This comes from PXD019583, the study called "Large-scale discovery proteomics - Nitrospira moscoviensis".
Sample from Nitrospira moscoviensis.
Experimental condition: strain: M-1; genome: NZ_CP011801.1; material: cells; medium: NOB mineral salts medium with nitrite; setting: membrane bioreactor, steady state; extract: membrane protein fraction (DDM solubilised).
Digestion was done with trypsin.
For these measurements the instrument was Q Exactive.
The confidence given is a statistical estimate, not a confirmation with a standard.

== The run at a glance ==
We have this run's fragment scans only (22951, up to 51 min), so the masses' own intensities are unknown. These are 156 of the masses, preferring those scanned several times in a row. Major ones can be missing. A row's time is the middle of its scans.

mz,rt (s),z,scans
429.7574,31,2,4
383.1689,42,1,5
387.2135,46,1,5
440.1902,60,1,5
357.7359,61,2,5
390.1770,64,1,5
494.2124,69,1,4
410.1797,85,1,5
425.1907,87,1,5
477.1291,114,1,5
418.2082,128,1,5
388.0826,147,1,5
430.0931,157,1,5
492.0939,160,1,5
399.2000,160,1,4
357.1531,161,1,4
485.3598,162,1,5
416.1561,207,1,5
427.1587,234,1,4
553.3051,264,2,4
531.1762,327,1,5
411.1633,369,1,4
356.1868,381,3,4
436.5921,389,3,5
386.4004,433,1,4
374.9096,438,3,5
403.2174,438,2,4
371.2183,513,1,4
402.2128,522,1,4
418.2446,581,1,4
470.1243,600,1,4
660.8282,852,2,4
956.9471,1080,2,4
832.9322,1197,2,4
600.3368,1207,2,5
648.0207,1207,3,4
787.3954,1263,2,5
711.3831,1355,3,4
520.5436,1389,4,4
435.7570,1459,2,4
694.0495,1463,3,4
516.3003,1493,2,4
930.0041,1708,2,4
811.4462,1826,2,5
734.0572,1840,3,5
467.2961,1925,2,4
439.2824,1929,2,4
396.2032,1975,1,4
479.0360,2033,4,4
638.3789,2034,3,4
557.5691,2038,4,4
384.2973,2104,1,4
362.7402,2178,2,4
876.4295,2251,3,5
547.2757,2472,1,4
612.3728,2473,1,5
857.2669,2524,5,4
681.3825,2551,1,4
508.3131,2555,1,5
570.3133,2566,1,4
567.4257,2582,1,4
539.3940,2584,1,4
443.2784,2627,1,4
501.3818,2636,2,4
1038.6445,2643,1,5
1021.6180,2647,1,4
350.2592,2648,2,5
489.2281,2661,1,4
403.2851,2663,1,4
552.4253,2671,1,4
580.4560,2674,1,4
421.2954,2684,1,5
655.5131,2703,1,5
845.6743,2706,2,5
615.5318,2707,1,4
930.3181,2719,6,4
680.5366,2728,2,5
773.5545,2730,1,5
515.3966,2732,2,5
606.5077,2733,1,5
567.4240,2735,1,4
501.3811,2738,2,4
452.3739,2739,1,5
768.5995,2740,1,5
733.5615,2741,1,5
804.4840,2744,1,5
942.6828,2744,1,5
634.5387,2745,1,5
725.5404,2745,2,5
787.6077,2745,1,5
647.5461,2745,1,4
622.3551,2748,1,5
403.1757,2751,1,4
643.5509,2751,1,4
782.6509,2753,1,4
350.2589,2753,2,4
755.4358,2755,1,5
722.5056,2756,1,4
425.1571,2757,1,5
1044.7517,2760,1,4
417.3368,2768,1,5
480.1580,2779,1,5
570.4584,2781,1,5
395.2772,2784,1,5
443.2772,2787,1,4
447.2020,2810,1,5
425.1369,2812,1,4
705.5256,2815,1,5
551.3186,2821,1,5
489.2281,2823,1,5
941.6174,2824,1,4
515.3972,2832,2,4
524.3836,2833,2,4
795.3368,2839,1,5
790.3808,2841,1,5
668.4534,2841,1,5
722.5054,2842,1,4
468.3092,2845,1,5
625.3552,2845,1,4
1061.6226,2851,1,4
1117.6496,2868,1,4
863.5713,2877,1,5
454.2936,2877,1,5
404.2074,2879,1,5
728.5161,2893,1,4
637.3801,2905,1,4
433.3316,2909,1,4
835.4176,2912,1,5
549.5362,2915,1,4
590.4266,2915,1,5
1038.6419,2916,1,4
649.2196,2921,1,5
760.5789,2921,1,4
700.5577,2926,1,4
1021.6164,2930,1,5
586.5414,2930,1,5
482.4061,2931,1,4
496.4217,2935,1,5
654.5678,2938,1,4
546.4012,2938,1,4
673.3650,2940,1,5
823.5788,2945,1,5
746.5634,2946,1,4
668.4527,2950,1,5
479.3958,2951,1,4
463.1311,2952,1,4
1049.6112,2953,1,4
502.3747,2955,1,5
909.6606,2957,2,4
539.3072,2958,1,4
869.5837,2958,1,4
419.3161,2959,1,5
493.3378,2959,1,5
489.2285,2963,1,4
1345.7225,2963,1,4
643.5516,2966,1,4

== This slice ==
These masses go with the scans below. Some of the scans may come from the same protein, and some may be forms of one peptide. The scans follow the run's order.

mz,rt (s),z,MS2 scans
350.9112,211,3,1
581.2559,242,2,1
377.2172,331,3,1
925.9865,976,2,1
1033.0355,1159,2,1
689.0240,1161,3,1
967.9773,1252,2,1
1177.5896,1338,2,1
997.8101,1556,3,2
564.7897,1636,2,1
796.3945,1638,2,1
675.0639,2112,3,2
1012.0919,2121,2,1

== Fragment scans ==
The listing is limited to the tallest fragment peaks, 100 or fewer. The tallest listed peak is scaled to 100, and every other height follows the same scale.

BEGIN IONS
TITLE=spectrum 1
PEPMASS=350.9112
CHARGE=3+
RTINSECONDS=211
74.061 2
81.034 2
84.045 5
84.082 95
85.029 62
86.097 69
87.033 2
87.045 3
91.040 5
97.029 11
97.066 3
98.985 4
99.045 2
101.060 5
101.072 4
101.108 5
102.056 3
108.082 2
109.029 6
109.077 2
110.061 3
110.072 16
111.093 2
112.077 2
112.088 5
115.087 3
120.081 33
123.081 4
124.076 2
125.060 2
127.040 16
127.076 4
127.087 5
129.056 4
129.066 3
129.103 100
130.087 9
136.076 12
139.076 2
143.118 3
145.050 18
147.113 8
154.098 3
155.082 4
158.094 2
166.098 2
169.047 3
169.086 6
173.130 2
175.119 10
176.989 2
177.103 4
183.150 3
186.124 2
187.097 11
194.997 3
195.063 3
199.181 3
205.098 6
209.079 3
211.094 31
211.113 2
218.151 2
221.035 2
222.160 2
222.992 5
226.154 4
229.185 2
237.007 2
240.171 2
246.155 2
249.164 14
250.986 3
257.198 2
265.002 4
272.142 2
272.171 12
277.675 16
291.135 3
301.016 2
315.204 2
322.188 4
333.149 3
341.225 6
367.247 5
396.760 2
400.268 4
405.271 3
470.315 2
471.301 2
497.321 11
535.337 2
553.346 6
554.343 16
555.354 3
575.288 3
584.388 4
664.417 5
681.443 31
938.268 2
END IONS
Fragment assignments: y1 +K at 147.113, y1²⁺ at 74.061, y2 +A at 218.151, y3 +P at 315.204, y4 +R at 471.301, y5 +L at 584.388, y6 +P at 681.443, y6²⁺ at 341.225, y7²⁺ +K at 405.271, y1-H2O at 129.103, y1-NH3 at 130.087, y6-NH3 at 664.417, y7-NH3²⁺ at 396.760, imm. K-NH3 at 84.082, imm. L/I at 86.097, imm. K at 101.108, imm. R-NH3 at 112.088
First choice: LKKPLRPAK (prob. 99%)

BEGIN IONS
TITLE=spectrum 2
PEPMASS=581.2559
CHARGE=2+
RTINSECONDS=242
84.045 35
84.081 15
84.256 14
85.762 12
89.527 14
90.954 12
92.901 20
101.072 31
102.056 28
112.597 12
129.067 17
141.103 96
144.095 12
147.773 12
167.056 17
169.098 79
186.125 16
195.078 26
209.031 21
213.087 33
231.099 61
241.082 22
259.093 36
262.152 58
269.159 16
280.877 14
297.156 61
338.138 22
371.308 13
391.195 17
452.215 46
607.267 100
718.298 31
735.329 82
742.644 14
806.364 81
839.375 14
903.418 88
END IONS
Fragment assignments: y2 +SR at 262.152, y3 +E at 391.195, y5 +SE at 607.267, y6 +Q at 735.329, y7 +A at 806.364, y8 +P at 903.418, y8²⁺ at 452.215, b2 +EE at 259.093, y6-NH3 at 718.298, b2-H2O at 241.082, b3-H2O at 338.138, a1 at 102.056, a2 at 231.099, internal PA-CO at 141.103, internal PA at 169.098, internal PAQ at 297.156, imm. E-H2O at 84.045, imm. Q at 101.072
First choice: EEPAQSEESR (prob. 99%)

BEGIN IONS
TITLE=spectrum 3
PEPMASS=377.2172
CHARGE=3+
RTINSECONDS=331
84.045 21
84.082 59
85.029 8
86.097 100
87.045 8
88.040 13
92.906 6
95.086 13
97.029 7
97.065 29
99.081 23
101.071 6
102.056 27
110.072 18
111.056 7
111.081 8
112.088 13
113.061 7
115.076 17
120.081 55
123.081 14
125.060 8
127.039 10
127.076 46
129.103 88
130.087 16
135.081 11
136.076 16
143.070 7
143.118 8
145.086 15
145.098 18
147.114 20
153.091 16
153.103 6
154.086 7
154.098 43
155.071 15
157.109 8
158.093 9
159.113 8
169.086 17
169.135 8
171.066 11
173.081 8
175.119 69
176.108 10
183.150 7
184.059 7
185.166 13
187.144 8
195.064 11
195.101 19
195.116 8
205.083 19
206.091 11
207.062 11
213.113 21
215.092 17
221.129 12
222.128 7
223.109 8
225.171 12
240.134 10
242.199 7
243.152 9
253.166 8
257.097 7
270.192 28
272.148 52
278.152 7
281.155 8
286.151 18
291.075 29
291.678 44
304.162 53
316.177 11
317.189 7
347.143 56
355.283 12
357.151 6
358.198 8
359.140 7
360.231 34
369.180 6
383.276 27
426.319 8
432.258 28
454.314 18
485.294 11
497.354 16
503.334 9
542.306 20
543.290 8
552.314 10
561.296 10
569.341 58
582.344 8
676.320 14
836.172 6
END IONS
Fragment assignments: y1 +R at 175.119, y2 +E at 304.162, y3 +K at 432.258, y4 +E at 561.296, y4²⁺ at 281.155, y5 +D at 676.320, b2 +RL at 270.192, b3 +L at 383.276, b4 +A at 454.314, b5 +D at 569.341, y1-H2O at 157.109, y1-NH3 at 158.093, y2-H2O at 286.151, y4-H2O at 543.290, y4-H2O²⁺ at 272.148, b2-NH3 at 253.166, b5-NH3 at 552.314, a2 at 242.199, a3 at 355.283, a4 at 426.319, imm. E-H2O at 84.045, imm. K-NH3 at 84.082, imm. L/I at 86.097, imm. D at 88.040, imm. E at 102.056, imm. R-NH3 at 112.088
First choice: RLLADEKER (prob. 99%)

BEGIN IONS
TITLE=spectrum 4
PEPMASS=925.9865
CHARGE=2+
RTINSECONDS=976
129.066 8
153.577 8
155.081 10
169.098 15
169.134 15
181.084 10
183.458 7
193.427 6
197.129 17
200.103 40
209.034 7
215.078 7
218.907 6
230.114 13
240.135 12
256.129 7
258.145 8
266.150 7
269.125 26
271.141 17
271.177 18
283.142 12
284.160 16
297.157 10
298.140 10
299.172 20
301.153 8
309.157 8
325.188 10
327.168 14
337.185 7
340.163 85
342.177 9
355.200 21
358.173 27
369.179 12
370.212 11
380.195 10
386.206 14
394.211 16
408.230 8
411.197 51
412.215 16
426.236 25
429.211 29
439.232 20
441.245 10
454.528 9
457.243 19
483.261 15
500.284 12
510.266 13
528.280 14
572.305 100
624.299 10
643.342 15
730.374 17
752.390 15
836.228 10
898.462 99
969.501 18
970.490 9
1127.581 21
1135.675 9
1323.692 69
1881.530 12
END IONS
Fragment assignments: y6 at 572.305, y7 +A at 643.342, y8 +S at 730.374, y10 +PA at 898.462, y11 +A at 969.501, y13 +SA at 1127.581, y15 +PV at 1323.692, b2 +AG at 129.066, b3 +A at 200.103, b4 +V at 299.172, b5 +S at 386.206, b6 +A at 457.243, b7 +A at 528.280, y3-NH3 at 258.145, b6-H2O at 439.232, b7-H2O at 510.266, a4 at 271.177, a7 at 500.284, internal AP at 169.098, internal PV-CO at 169.134, internal PV at 197.129, internal SAA at 230.114, internal AAP at 240.135, internal PAS at 256.129, internal PVS-H2O at 266.150, internal PVS at 284.160, internal PAE at 298.140, internal SAAP at 327.168, internal APVS at 355.200, internal APAE at 369.179, internal PVSAA at 426.236
First choice: AGAVSAAPVSAAPASAPAEAGK (prob. 99%)

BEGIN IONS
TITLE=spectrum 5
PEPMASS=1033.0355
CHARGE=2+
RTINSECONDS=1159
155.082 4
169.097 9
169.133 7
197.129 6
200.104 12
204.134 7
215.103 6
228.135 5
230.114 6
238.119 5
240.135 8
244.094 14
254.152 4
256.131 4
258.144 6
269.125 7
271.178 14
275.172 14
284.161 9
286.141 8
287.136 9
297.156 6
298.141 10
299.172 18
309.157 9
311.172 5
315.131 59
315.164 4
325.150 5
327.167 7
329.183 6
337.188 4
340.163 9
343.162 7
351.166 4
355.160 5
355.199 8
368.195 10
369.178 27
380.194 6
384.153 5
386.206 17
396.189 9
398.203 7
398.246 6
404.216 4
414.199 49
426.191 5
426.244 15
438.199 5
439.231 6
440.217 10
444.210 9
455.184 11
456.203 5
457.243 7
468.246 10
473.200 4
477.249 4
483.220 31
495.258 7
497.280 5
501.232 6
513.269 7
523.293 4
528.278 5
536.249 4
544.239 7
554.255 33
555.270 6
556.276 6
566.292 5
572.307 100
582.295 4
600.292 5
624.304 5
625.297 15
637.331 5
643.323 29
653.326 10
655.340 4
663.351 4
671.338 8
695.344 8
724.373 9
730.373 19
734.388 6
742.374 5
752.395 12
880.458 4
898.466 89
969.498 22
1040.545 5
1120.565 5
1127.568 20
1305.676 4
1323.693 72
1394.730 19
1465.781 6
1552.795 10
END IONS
Against scan 4, the neutral mass is about 214.10 Da heavier. Shared peaks include scan 4's y6, y8, y10, y11, y13 and y15. Moved by the same mass: scan 4's b2 to 343.162 (b4 here), b3 to 414.199 (b5 here), b4 to 513.269 (b6 here), b6 to 671.338 (b8 here), b7 to 742.374 (b9 here).
Fragment assignments: y2 +GK at 204.134, y3 +A at 275.172, y4 +E at 404.216, y6 +PA at 572.307, y8 +SA at 730.373, y10 +PA at 898.466, y11 +A at 969.498, y12 +A at 1040.545, y13 +S at 1127.568, y15 +PV at 1323.693, y16 +A at 1394.730, y17 +A at 1465.781, y18 +S at 1552.795, b2 +VD at 215.103, b3 +A at 286.141, b4 +G at 343.162, b5 +A at 414.199, b6 +V at 513.269, b8 +SA at 671.338, b9 +A at 742.374, y4-H2O at 386.206, y5-H2O at 457.243, y10-H2O at 880.458, y15-H2O at 1305.676, b4-H2O at 325.150, b5-H2O at 396.189, b6-H2O at 495.258, b7-H2O at 582.295, b8-H2O at 653.326, a3 at 258.144, a4 at 315.164, internal AP at 169.097, internal PV-CO at 169.133, internal PV at 197.129, internal AGA at 200.104, internal GAV at 228.135, internal SAA at 230.114, internal PAS-H2O at 238.119, internal AAP at 240.135, internal DAG at 244.094, internal PAS at 256.131, internal PVS at 284.161, internal PAE at 298.141, internal AGAV at 299.172, internal AAPA at 311.172, internal DAGA at 315.131, internal SAAP at 327.167, internal AVSA at 329.183, internal APVS at 355.199, internal APAE at 369.178
First choice: VDAGAVSAAPVSAAPASAPAEAGK (prob. 99%)

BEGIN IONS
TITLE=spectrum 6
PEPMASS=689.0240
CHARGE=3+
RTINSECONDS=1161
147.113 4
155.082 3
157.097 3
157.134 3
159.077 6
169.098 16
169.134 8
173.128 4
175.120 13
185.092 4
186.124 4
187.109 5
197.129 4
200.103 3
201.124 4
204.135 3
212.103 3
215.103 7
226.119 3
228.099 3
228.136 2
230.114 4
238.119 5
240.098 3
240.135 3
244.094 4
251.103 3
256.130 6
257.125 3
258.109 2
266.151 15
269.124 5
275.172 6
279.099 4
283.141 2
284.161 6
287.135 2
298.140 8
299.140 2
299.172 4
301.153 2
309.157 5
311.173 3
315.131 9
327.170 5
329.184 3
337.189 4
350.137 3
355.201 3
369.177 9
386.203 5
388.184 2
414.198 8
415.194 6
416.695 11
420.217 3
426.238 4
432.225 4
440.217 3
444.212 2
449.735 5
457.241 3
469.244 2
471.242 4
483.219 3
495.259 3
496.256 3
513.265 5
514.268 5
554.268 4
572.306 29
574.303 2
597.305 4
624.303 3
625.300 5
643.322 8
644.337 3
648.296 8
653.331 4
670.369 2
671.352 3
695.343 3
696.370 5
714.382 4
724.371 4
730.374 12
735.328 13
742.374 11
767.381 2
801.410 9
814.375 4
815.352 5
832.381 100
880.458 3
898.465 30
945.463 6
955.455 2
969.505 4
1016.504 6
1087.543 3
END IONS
The same neutral mass as scan 5, at another charge and at about the same time. Recurring here: scan 5's b6, b9, y2, y3, y6, y8, y10 and y11.
Fragment assignments: y1 +K at 147.113, y2 +G at 204.135, y3 +A at 275.172, y6 +PAE at 572.306, y8 +SA at 730.374, y9 +A at 801.410, y10 +P at 898.465, y10²⁺ at 449.735, y11 +A at 969.505, b2 +VD at 215.103, b5 +AGA at 414.198, b6 +V at 513.265, b9 +SAA at 742.374, y2-H2O at 186.124, y4-H2O at 386.203, y5-H2O at 457.241, y10-H2O at 880.458, b6-H2O at 495.259, b8-H2O at 653.331, b9-H2O at 724.371, a2 at 187.109, a9 at 714.382, internal AGA at 200.103, internal SAA-H2O at 212.103, internal GAV at 228.136, internal SAA at 230.114, internal PAS-H2O at 238.119, internal EAG-H2O at 240.098, internal AAP at 240.135, internal DAG at 244.094, internal PAS at 256.130, internal EAG at 258.109, internal PVS-H2O at 266.151, internal PVS at 284.161, internal PAE at 298.140, internal AGAV at 299.172, internal AAPA at 311.173, internal DAGA at 315.131, internal SAAP at 327.170, internal AVSA at 329.184, internal APVS at 355.201, internal APAE at 369.177, internal PVSAA at 426.238
First choice: VDAGAVSAAPVSAAPASAPAEAGK (prob. 99%)

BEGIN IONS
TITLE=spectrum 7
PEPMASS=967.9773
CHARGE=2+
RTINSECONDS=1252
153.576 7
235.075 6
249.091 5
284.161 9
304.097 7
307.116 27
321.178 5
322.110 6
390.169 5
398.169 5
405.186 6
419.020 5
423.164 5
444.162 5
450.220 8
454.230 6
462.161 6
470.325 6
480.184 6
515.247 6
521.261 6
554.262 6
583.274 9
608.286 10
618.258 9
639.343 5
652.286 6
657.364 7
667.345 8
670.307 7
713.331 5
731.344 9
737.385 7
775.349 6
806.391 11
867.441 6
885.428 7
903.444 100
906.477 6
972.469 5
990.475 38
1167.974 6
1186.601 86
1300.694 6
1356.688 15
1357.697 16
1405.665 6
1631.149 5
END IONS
Fragment assignments: y3 +SSK at 321.178, y4 +E at 450.220, y5 +A at 521.261, y6 +S at 608.286, y8 +PT at 806.391, y9 +P at 903.444, y10 +S at 990.475, y12 +PV at 1186.601, y14 +GL at 1356.688, b3 +SSM[Oxidation] at 322.110, b5 +TG at 480.184, y9-H2O at 885.428, y10-H2O at 972.469, b3-H2O at 304.097, b5-H2O at 462.161, b6-CH4SO at 515.247, b7-H2O at 618.258, b8-H2O at 731.344, internal SM[Oxidation] at 235.075, internal M[Oxidation]T at 249.091, internal PVS at 284.161, internal PPTSA at 454.230, internal PPTSAE at 583.274, y14+i at 1357.697
First choice: SSM[Oxidation]TGVGLPVSPPTSAESSK (prob. 99%)

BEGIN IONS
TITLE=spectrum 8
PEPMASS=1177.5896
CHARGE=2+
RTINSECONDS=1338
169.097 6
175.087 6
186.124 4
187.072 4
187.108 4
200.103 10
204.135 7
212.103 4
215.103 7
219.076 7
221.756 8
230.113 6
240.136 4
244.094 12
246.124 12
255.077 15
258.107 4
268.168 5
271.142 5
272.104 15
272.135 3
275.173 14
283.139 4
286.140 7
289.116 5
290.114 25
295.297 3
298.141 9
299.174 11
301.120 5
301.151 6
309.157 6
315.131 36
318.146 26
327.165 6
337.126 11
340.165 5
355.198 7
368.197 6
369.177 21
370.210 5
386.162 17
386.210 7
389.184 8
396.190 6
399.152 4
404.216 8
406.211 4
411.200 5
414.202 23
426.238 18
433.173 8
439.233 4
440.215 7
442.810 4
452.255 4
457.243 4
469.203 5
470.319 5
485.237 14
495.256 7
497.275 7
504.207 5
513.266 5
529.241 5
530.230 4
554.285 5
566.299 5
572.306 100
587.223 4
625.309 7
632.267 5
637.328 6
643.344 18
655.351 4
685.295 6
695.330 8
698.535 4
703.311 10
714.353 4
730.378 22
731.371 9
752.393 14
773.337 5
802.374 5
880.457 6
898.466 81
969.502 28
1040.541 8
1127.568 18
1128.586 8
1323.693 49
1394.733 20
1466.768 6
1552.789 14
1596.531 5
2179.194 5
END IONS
Compared with scan 5, this peptide measures about 289.11 Da heavier. The peaks in common include scan 5's y8, y10, y11, y12, y13, y15, y16 and y18. Shifted by that mass: that scan's b2 to 504.207 (b4 here), b4 to 632.267 (b6 here), b5 to 703.311 (b7 here), b6 to 802.374 (b8 here).
Fragment assignments: y2 +GK at 204.135, y3 +A at 275.173, y4 +E at 404.216, y6 +PA at 572.306, y7 +A at 643.344, y8 +S at 730.378, y10 +PA at 898.466, y11 +A at 969.502, y12 +A at 1040.541, y13 +S at 1127.568, y15 +PV at 1323.693, y16 +A at 1394.733, y18 +SA at 1552.789, b2 +AW[Dioxidation] at 290.114, b3 +V at 389.184, b4 +D at 504.207, b6 +AG at 632.267, b7 +A at 703.311, b8 +V at 802.374, y2-H2O at 186.124, y2-NH3 at 187.108, y4-H2O at 386.210, y5-H2O at 457.243, y10-H2O at 880.457, b2-H2O at 272.104, b7-H2O at 685.295, internal AP at 169.097, internal DA at 187.072, internal AGA at 200.103, internal SAA-H2O at 212.103, internal VD at 215.103, internal SAA at 230.113, internal AAP at 240.136, internal DAG at 244.094, internal EAG at 258.107, internal APV at 268.168, internal VDA at 286.140, internal PAE at 298.141, internal AGAV at 299.174, internal DAGA at 315.131, internal W[Dioxidation]V at 318.146, internal SAAP at 327.165, internal APVS at 355.198, internal APAE at 369.177, internal PVSAA at 426.238, internal W[Dioxidation]VD at 433.173, internal PASAPA at 495.256
First choice: AW[Dioxidation]VDAGAVSAAPVSAAPASAPAEAGK (prob. 90%)

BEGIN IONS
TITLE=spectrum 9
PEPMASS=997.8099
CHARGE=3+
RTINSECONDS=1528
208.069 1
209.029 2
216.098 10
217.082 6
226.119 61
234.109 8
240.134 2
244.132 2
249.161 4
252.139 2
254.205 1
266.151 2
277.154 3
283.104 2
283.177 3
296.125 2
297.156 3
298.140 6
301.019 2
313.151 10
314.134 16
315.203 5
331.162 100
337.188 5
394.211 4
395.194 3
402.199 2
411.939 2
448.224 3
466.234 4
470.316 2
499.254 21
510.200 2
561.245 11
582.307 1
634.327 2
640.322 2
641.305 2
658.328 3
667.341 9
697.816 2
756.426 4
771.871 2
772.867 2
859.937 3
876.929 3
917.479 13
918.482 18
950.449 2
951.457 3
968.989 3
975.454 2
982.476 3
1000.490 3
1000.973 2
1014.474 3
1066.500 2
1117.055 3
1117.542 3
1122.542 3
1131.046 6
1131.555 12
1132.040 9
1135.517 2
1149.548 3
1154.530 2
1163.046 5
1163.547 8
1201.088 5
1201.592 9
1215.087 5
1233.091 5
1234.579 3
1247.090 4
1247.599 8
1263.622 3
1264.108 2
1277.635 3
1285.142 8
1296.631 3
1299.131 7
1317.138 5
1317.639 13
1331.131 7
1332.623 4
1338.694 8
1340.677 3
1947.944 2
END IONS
Fragment assignments: none made
First choice: none found

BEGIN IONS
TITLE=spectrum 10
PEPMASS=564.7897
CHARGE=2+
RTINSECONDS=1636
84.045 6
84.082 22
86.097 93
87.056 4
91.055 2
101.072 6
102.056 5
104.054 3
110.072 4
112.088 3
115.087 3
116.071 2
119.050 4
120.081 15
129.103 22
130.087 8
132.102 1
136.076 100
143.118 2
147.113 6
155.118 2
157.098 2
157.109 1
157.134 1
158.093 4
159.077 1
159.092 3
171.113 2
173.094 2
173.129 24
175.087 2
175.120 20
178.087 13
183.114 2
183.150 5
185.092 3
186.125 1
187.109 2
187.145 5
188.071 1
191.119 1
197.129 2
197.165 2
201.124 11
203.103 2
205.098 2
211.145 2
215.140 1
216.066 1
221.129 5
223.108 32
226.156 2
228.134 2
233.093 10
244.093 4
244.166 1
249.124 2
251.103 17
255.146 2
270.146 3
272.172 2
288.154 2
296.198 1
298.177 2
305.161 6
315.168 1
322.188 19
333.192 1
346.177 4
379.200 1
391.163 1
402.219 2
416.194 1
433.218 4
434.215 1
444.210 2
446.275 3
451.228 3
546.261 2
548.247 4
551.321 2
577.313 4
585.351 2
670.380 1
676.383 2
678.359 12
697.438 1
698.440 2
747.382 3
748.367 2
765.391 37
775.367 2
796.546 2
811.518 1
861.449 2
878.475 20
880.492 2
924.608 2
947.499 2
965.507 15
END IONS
Fragment assignments: y1 +R at 175.120, y2 +F at 322.188, y3 +E at 451.228, y6 +SLN at 765.391, y7 +L at 878.475, y8 +S at 965.507, b2 +YS at 251.103, y1-H2O at 157.109, y1-NH3 at 158.093, y2-NH3 at 305.161, y3-H2O at 433.218, y4-NH3 at 548.247, y6-H2O at 747.382, y6-NH3 at 748.367, y7-NH3 at 861.449, y8-H2O at 947.499, b2-H2O at 233.093, b3-H2O at 346.177, a2 at 223.108, internal SL-CO at 173.129, internal SL-H2O at 183.114, internal SL at 201.124, internal LN at 228.134, internal NE at 244.093, internal SLS-H2O at 270.146, internal SLS at 288.154, internal SLN at 315.168, internal NEF at 391.163, internal SLNE at 444.210, imm. E-H2O at 84.045, imm. L/I at 86.097, imm. N at 87.056, imm. E at 102.056, imm. R-NH3 at 112.088, imm. F at 120.081, imm. Y at 136.076
First choice: YSLSLNEFR (prob. 99%)

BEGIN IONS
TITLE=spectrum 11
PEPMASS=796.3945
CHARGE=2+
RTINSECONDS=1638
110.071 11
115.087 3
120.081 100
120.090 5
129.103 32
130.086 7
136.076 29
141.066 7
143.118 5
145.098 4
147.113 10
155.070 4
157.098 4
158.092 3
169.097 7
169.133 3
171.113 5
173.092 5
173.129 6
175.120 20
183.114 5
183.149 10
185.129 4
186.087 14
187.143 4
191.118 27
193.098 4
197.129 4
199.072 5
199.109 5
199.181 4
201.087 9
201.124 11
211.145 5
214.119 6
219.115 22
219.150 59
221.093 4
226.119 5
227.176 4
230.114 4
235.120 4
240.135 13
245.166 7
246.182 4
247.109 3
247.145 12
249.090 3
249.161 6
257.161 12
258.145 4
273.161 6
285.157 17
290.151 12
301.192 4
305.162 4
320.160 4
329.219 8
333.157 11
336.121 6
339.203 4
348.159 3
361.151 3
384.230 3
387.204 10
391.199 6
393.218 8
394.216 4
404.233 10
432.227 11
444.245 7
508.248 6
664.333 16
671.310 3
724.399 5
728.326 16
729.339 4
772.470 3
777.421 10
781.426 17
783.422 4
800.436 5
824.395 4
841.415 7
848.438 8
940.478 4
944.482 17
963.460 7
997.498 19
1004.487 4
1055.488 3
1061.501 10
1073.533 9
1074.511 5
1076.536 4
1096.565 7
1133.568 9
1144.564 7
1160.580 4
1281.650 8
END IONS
Fragment assignments: y1 +K at 147.113, y2 +V at 246.182, y3 +M[Oxidation] at 393.218, y4 +D at 508.248, y5 +Y at 671.310, y6 +G at 728.326, y7 +L at 841.415, y8 +Y at 1004.487, y9 +G at 1061.501, y10 +V at 1160.580, b2 +FV at 247.145, b5 +GGA at 432.227, y1-H2O at 129.103, y1-NH3 at 130.086, y3-CH4SO at 329.219, y4-CH4SO at 444.245, y6-CH4SO at 664.333, y7-CH4SO at 777.421, y7-NH3 at 824.395, y8-CH4SO at 940.478, y9-CH4SO at 997.498, y10-CH4SO at 1096.565, y13-CH4SO at 1281.650, a2 at 219.150, a5 at 404.233, internal GGA at 186.087, internal VGG at 214.119, internal VGGA at 285.157, internal VGY at 320.160, internal GYD at 336.121, internal AVGY at 391.199, imm. F at 120.081, imm. Y at 136.076
First choice: FVGGAVGYLGYDM[Oxidation]VK (prob. 99%)

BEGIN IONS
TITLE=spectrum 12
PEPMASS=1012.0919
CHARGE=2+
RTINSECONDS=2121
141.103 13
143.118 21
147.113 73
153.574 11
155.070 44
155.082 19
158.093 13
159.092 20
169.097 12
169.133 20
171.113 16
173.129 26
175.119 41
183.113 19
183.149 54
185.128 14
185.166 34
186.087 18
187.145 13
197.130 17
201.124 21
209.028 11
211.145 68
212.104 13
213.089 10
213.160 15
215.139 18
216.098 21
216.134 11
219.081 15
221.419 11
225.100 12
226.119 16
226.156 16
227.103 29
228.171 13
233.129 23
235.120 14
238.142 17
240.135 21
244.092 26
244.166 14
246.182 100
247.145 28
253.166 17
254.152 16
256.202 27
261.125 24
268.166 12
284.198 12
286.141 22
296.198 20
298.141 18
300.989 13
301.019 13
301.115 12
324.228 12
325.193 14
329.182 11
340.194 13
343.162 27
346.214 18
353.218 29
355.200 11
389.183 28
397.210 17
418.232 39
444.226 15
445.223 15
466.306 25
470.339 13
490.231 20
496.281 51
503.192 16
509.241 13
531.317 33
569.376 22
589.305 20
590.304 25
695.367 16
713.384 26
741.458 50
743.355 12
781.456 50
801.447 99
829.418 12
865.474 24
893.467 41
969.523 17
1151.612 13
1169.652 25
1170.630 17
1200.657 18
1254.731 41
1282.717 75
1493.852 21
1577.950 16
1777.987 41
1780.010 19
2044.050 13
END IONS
Fragment assignments: y1 +K at 147.113, y2 +V at 246.182, y4 +GD at 418.232, y5 +I at 531.317, y7 +PL at 741.458, b2 +LT at 215.139, b5 +VVR at 569.376, b7 +PD at 781.456, b9 +GM at 969.523, b11 +IS at 1169.652, b12 +L at 1282.717, b17 at 1777.987, y2-H2O at 228.171, b2-H2O at 197.130, b3-H2O at 296.198, b11-H2O at 1151.612, a2 at 187.145, a12 at 1254.731, internal LIG at 284.198, internal IGD at 286.141, internal LPL at 324.228, internal GMIS at 389.183, internal PLIGD at 496.281
First choice: LTVVRPDGMISLPLIGDVK (prob. 99%)

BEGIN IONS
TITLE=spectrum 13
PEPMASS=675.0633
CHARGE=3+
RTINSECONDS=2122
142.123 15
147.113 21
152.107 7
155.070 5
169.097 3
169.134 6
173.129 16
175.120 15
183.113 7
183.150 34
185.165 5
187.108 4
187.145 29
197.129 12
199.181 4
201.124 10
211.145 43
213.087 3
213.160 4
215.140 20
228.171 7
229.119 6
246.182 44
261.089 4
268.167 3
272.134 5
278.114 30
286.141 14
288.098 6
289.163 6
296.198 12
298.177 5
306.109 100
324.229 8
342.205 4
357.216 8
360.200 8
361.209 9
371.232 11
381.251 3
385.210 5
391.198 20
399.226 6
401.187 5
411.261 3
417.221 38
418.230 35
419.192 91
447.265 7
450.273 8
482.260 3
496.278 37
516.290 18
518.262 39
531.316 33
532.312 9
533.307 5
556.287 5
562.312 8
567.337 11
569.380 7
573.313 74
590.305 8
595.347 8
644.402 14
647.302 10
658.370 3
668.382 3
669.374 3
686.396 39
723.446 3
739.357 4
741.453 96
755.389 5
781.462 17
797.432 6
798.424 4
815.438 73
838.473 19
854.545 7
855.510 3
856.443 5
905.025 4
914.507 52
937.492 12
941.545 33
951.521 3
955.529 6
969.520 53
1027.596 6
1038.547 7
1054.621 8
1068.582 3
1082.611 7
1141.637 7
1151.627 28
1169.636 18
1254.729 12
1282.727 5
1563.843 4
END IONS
The same neutral mass as scan 12, at another charge and at about the same time. Recurring here: that scan's b9, b11, b12, y1, y2, y4, y5 and y7.
Fragment assignments: y1 +K at 147.113, y2 +V at 246.182, y3 +D at 361.209, y4 +G at 418.230, y5 +I at 531.316, y6 +L at 644.402, y7 +P at 741.453, y7²⁺ at 371.232, y8 +L at 854.545, y17²⁺ at 905.025, b2 +LT at 215.140, b5 +VVR at 569.380, b7 +PD at 781.462, b8 +G at 838.473, b9 +M at 969.520, b10 +I at 1082.611, b11 +S at 1169.636, b12 +L at 1282.727, y2-H2O at 228.171, y7-H2O at 723.446, y15-NH3²⁺ at 797.432, b2-H2O at 197.129, b3-H2O at 296.198, b9-H2O at 951.521, b11-H2O at 1151.627, a2 at 187.145, a11 at 1141.637, a12 at 1254.729, internal IGD at 286.141, internal SLP at 298.177, internal LPL at 324.229, internal PLIG at 381.251, internal IGDV at 385.210, internal LIGD at 399.226, internal ISLP at 411.261, internal PLIGD at 496.278, internal PLIGDV at 595.347
First choice: LTVVRPDGMISLPLIGDVK (prob. 99%)

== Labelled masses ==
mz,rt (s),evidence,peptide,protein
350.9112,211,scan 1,LKKPLRPAK,trpE
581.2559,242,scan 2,EEPAQSEESR,fecA
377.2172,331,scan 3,RLLADEKER,trpE
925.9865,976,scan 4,AGAVSAAPVSAAPASAPAEAGK,Putative Cytochrome c (A0A0K2G980)
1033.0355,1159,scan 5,VDAGAVSAAPVSAAPASAPAEAGK,Putative Cytochrome c (A0A0K2G980)
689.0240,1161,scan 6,VDAGAVSAAPVSAAPASAPAEAGK,Putative Cytochrome c (A0A0K2G980)
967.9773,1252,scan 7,SSM[Oxidation]TGVGLPVSPPTSAESSK,Uncharacterized protein (A0A0K2GIS9)
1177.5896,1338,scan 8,AW[Dioxidation]VDAGAVSAAPVSAAPASAPAEAGK,Putative Cytochrome c (A0A0K2G980)
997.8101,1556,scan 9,unknown,-
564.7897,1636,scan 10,YSLSLNEFR,trpE
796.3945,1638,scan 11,FVGGAVGYLGYDM[Oxidation]VK,trpE
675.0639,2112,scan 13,LTVVRPDGMISLPLIGDVK,Uncharacterized protein (A0A0K2GGR2)
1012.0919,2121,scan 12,LTVVRPDGMISLPLIGDVK,Uncharacterized protein (A0A0K2GGR2)

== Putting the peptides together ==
- Scans 1, 3, 10 and 11: 4 peptides of Anthranilate synthase component 1 (trpE, A0A0K2GCN8). These scans cover residues 6-14, 121-135, 205-213 and 331-339 of its 498 residues.
- Scans 4, 5, 6 and 8: 3 peptides of Putative Cytochrome c (NITMOv2_0731, A0A0K2G980). These scans cover residues 157-182 of its 182 residues.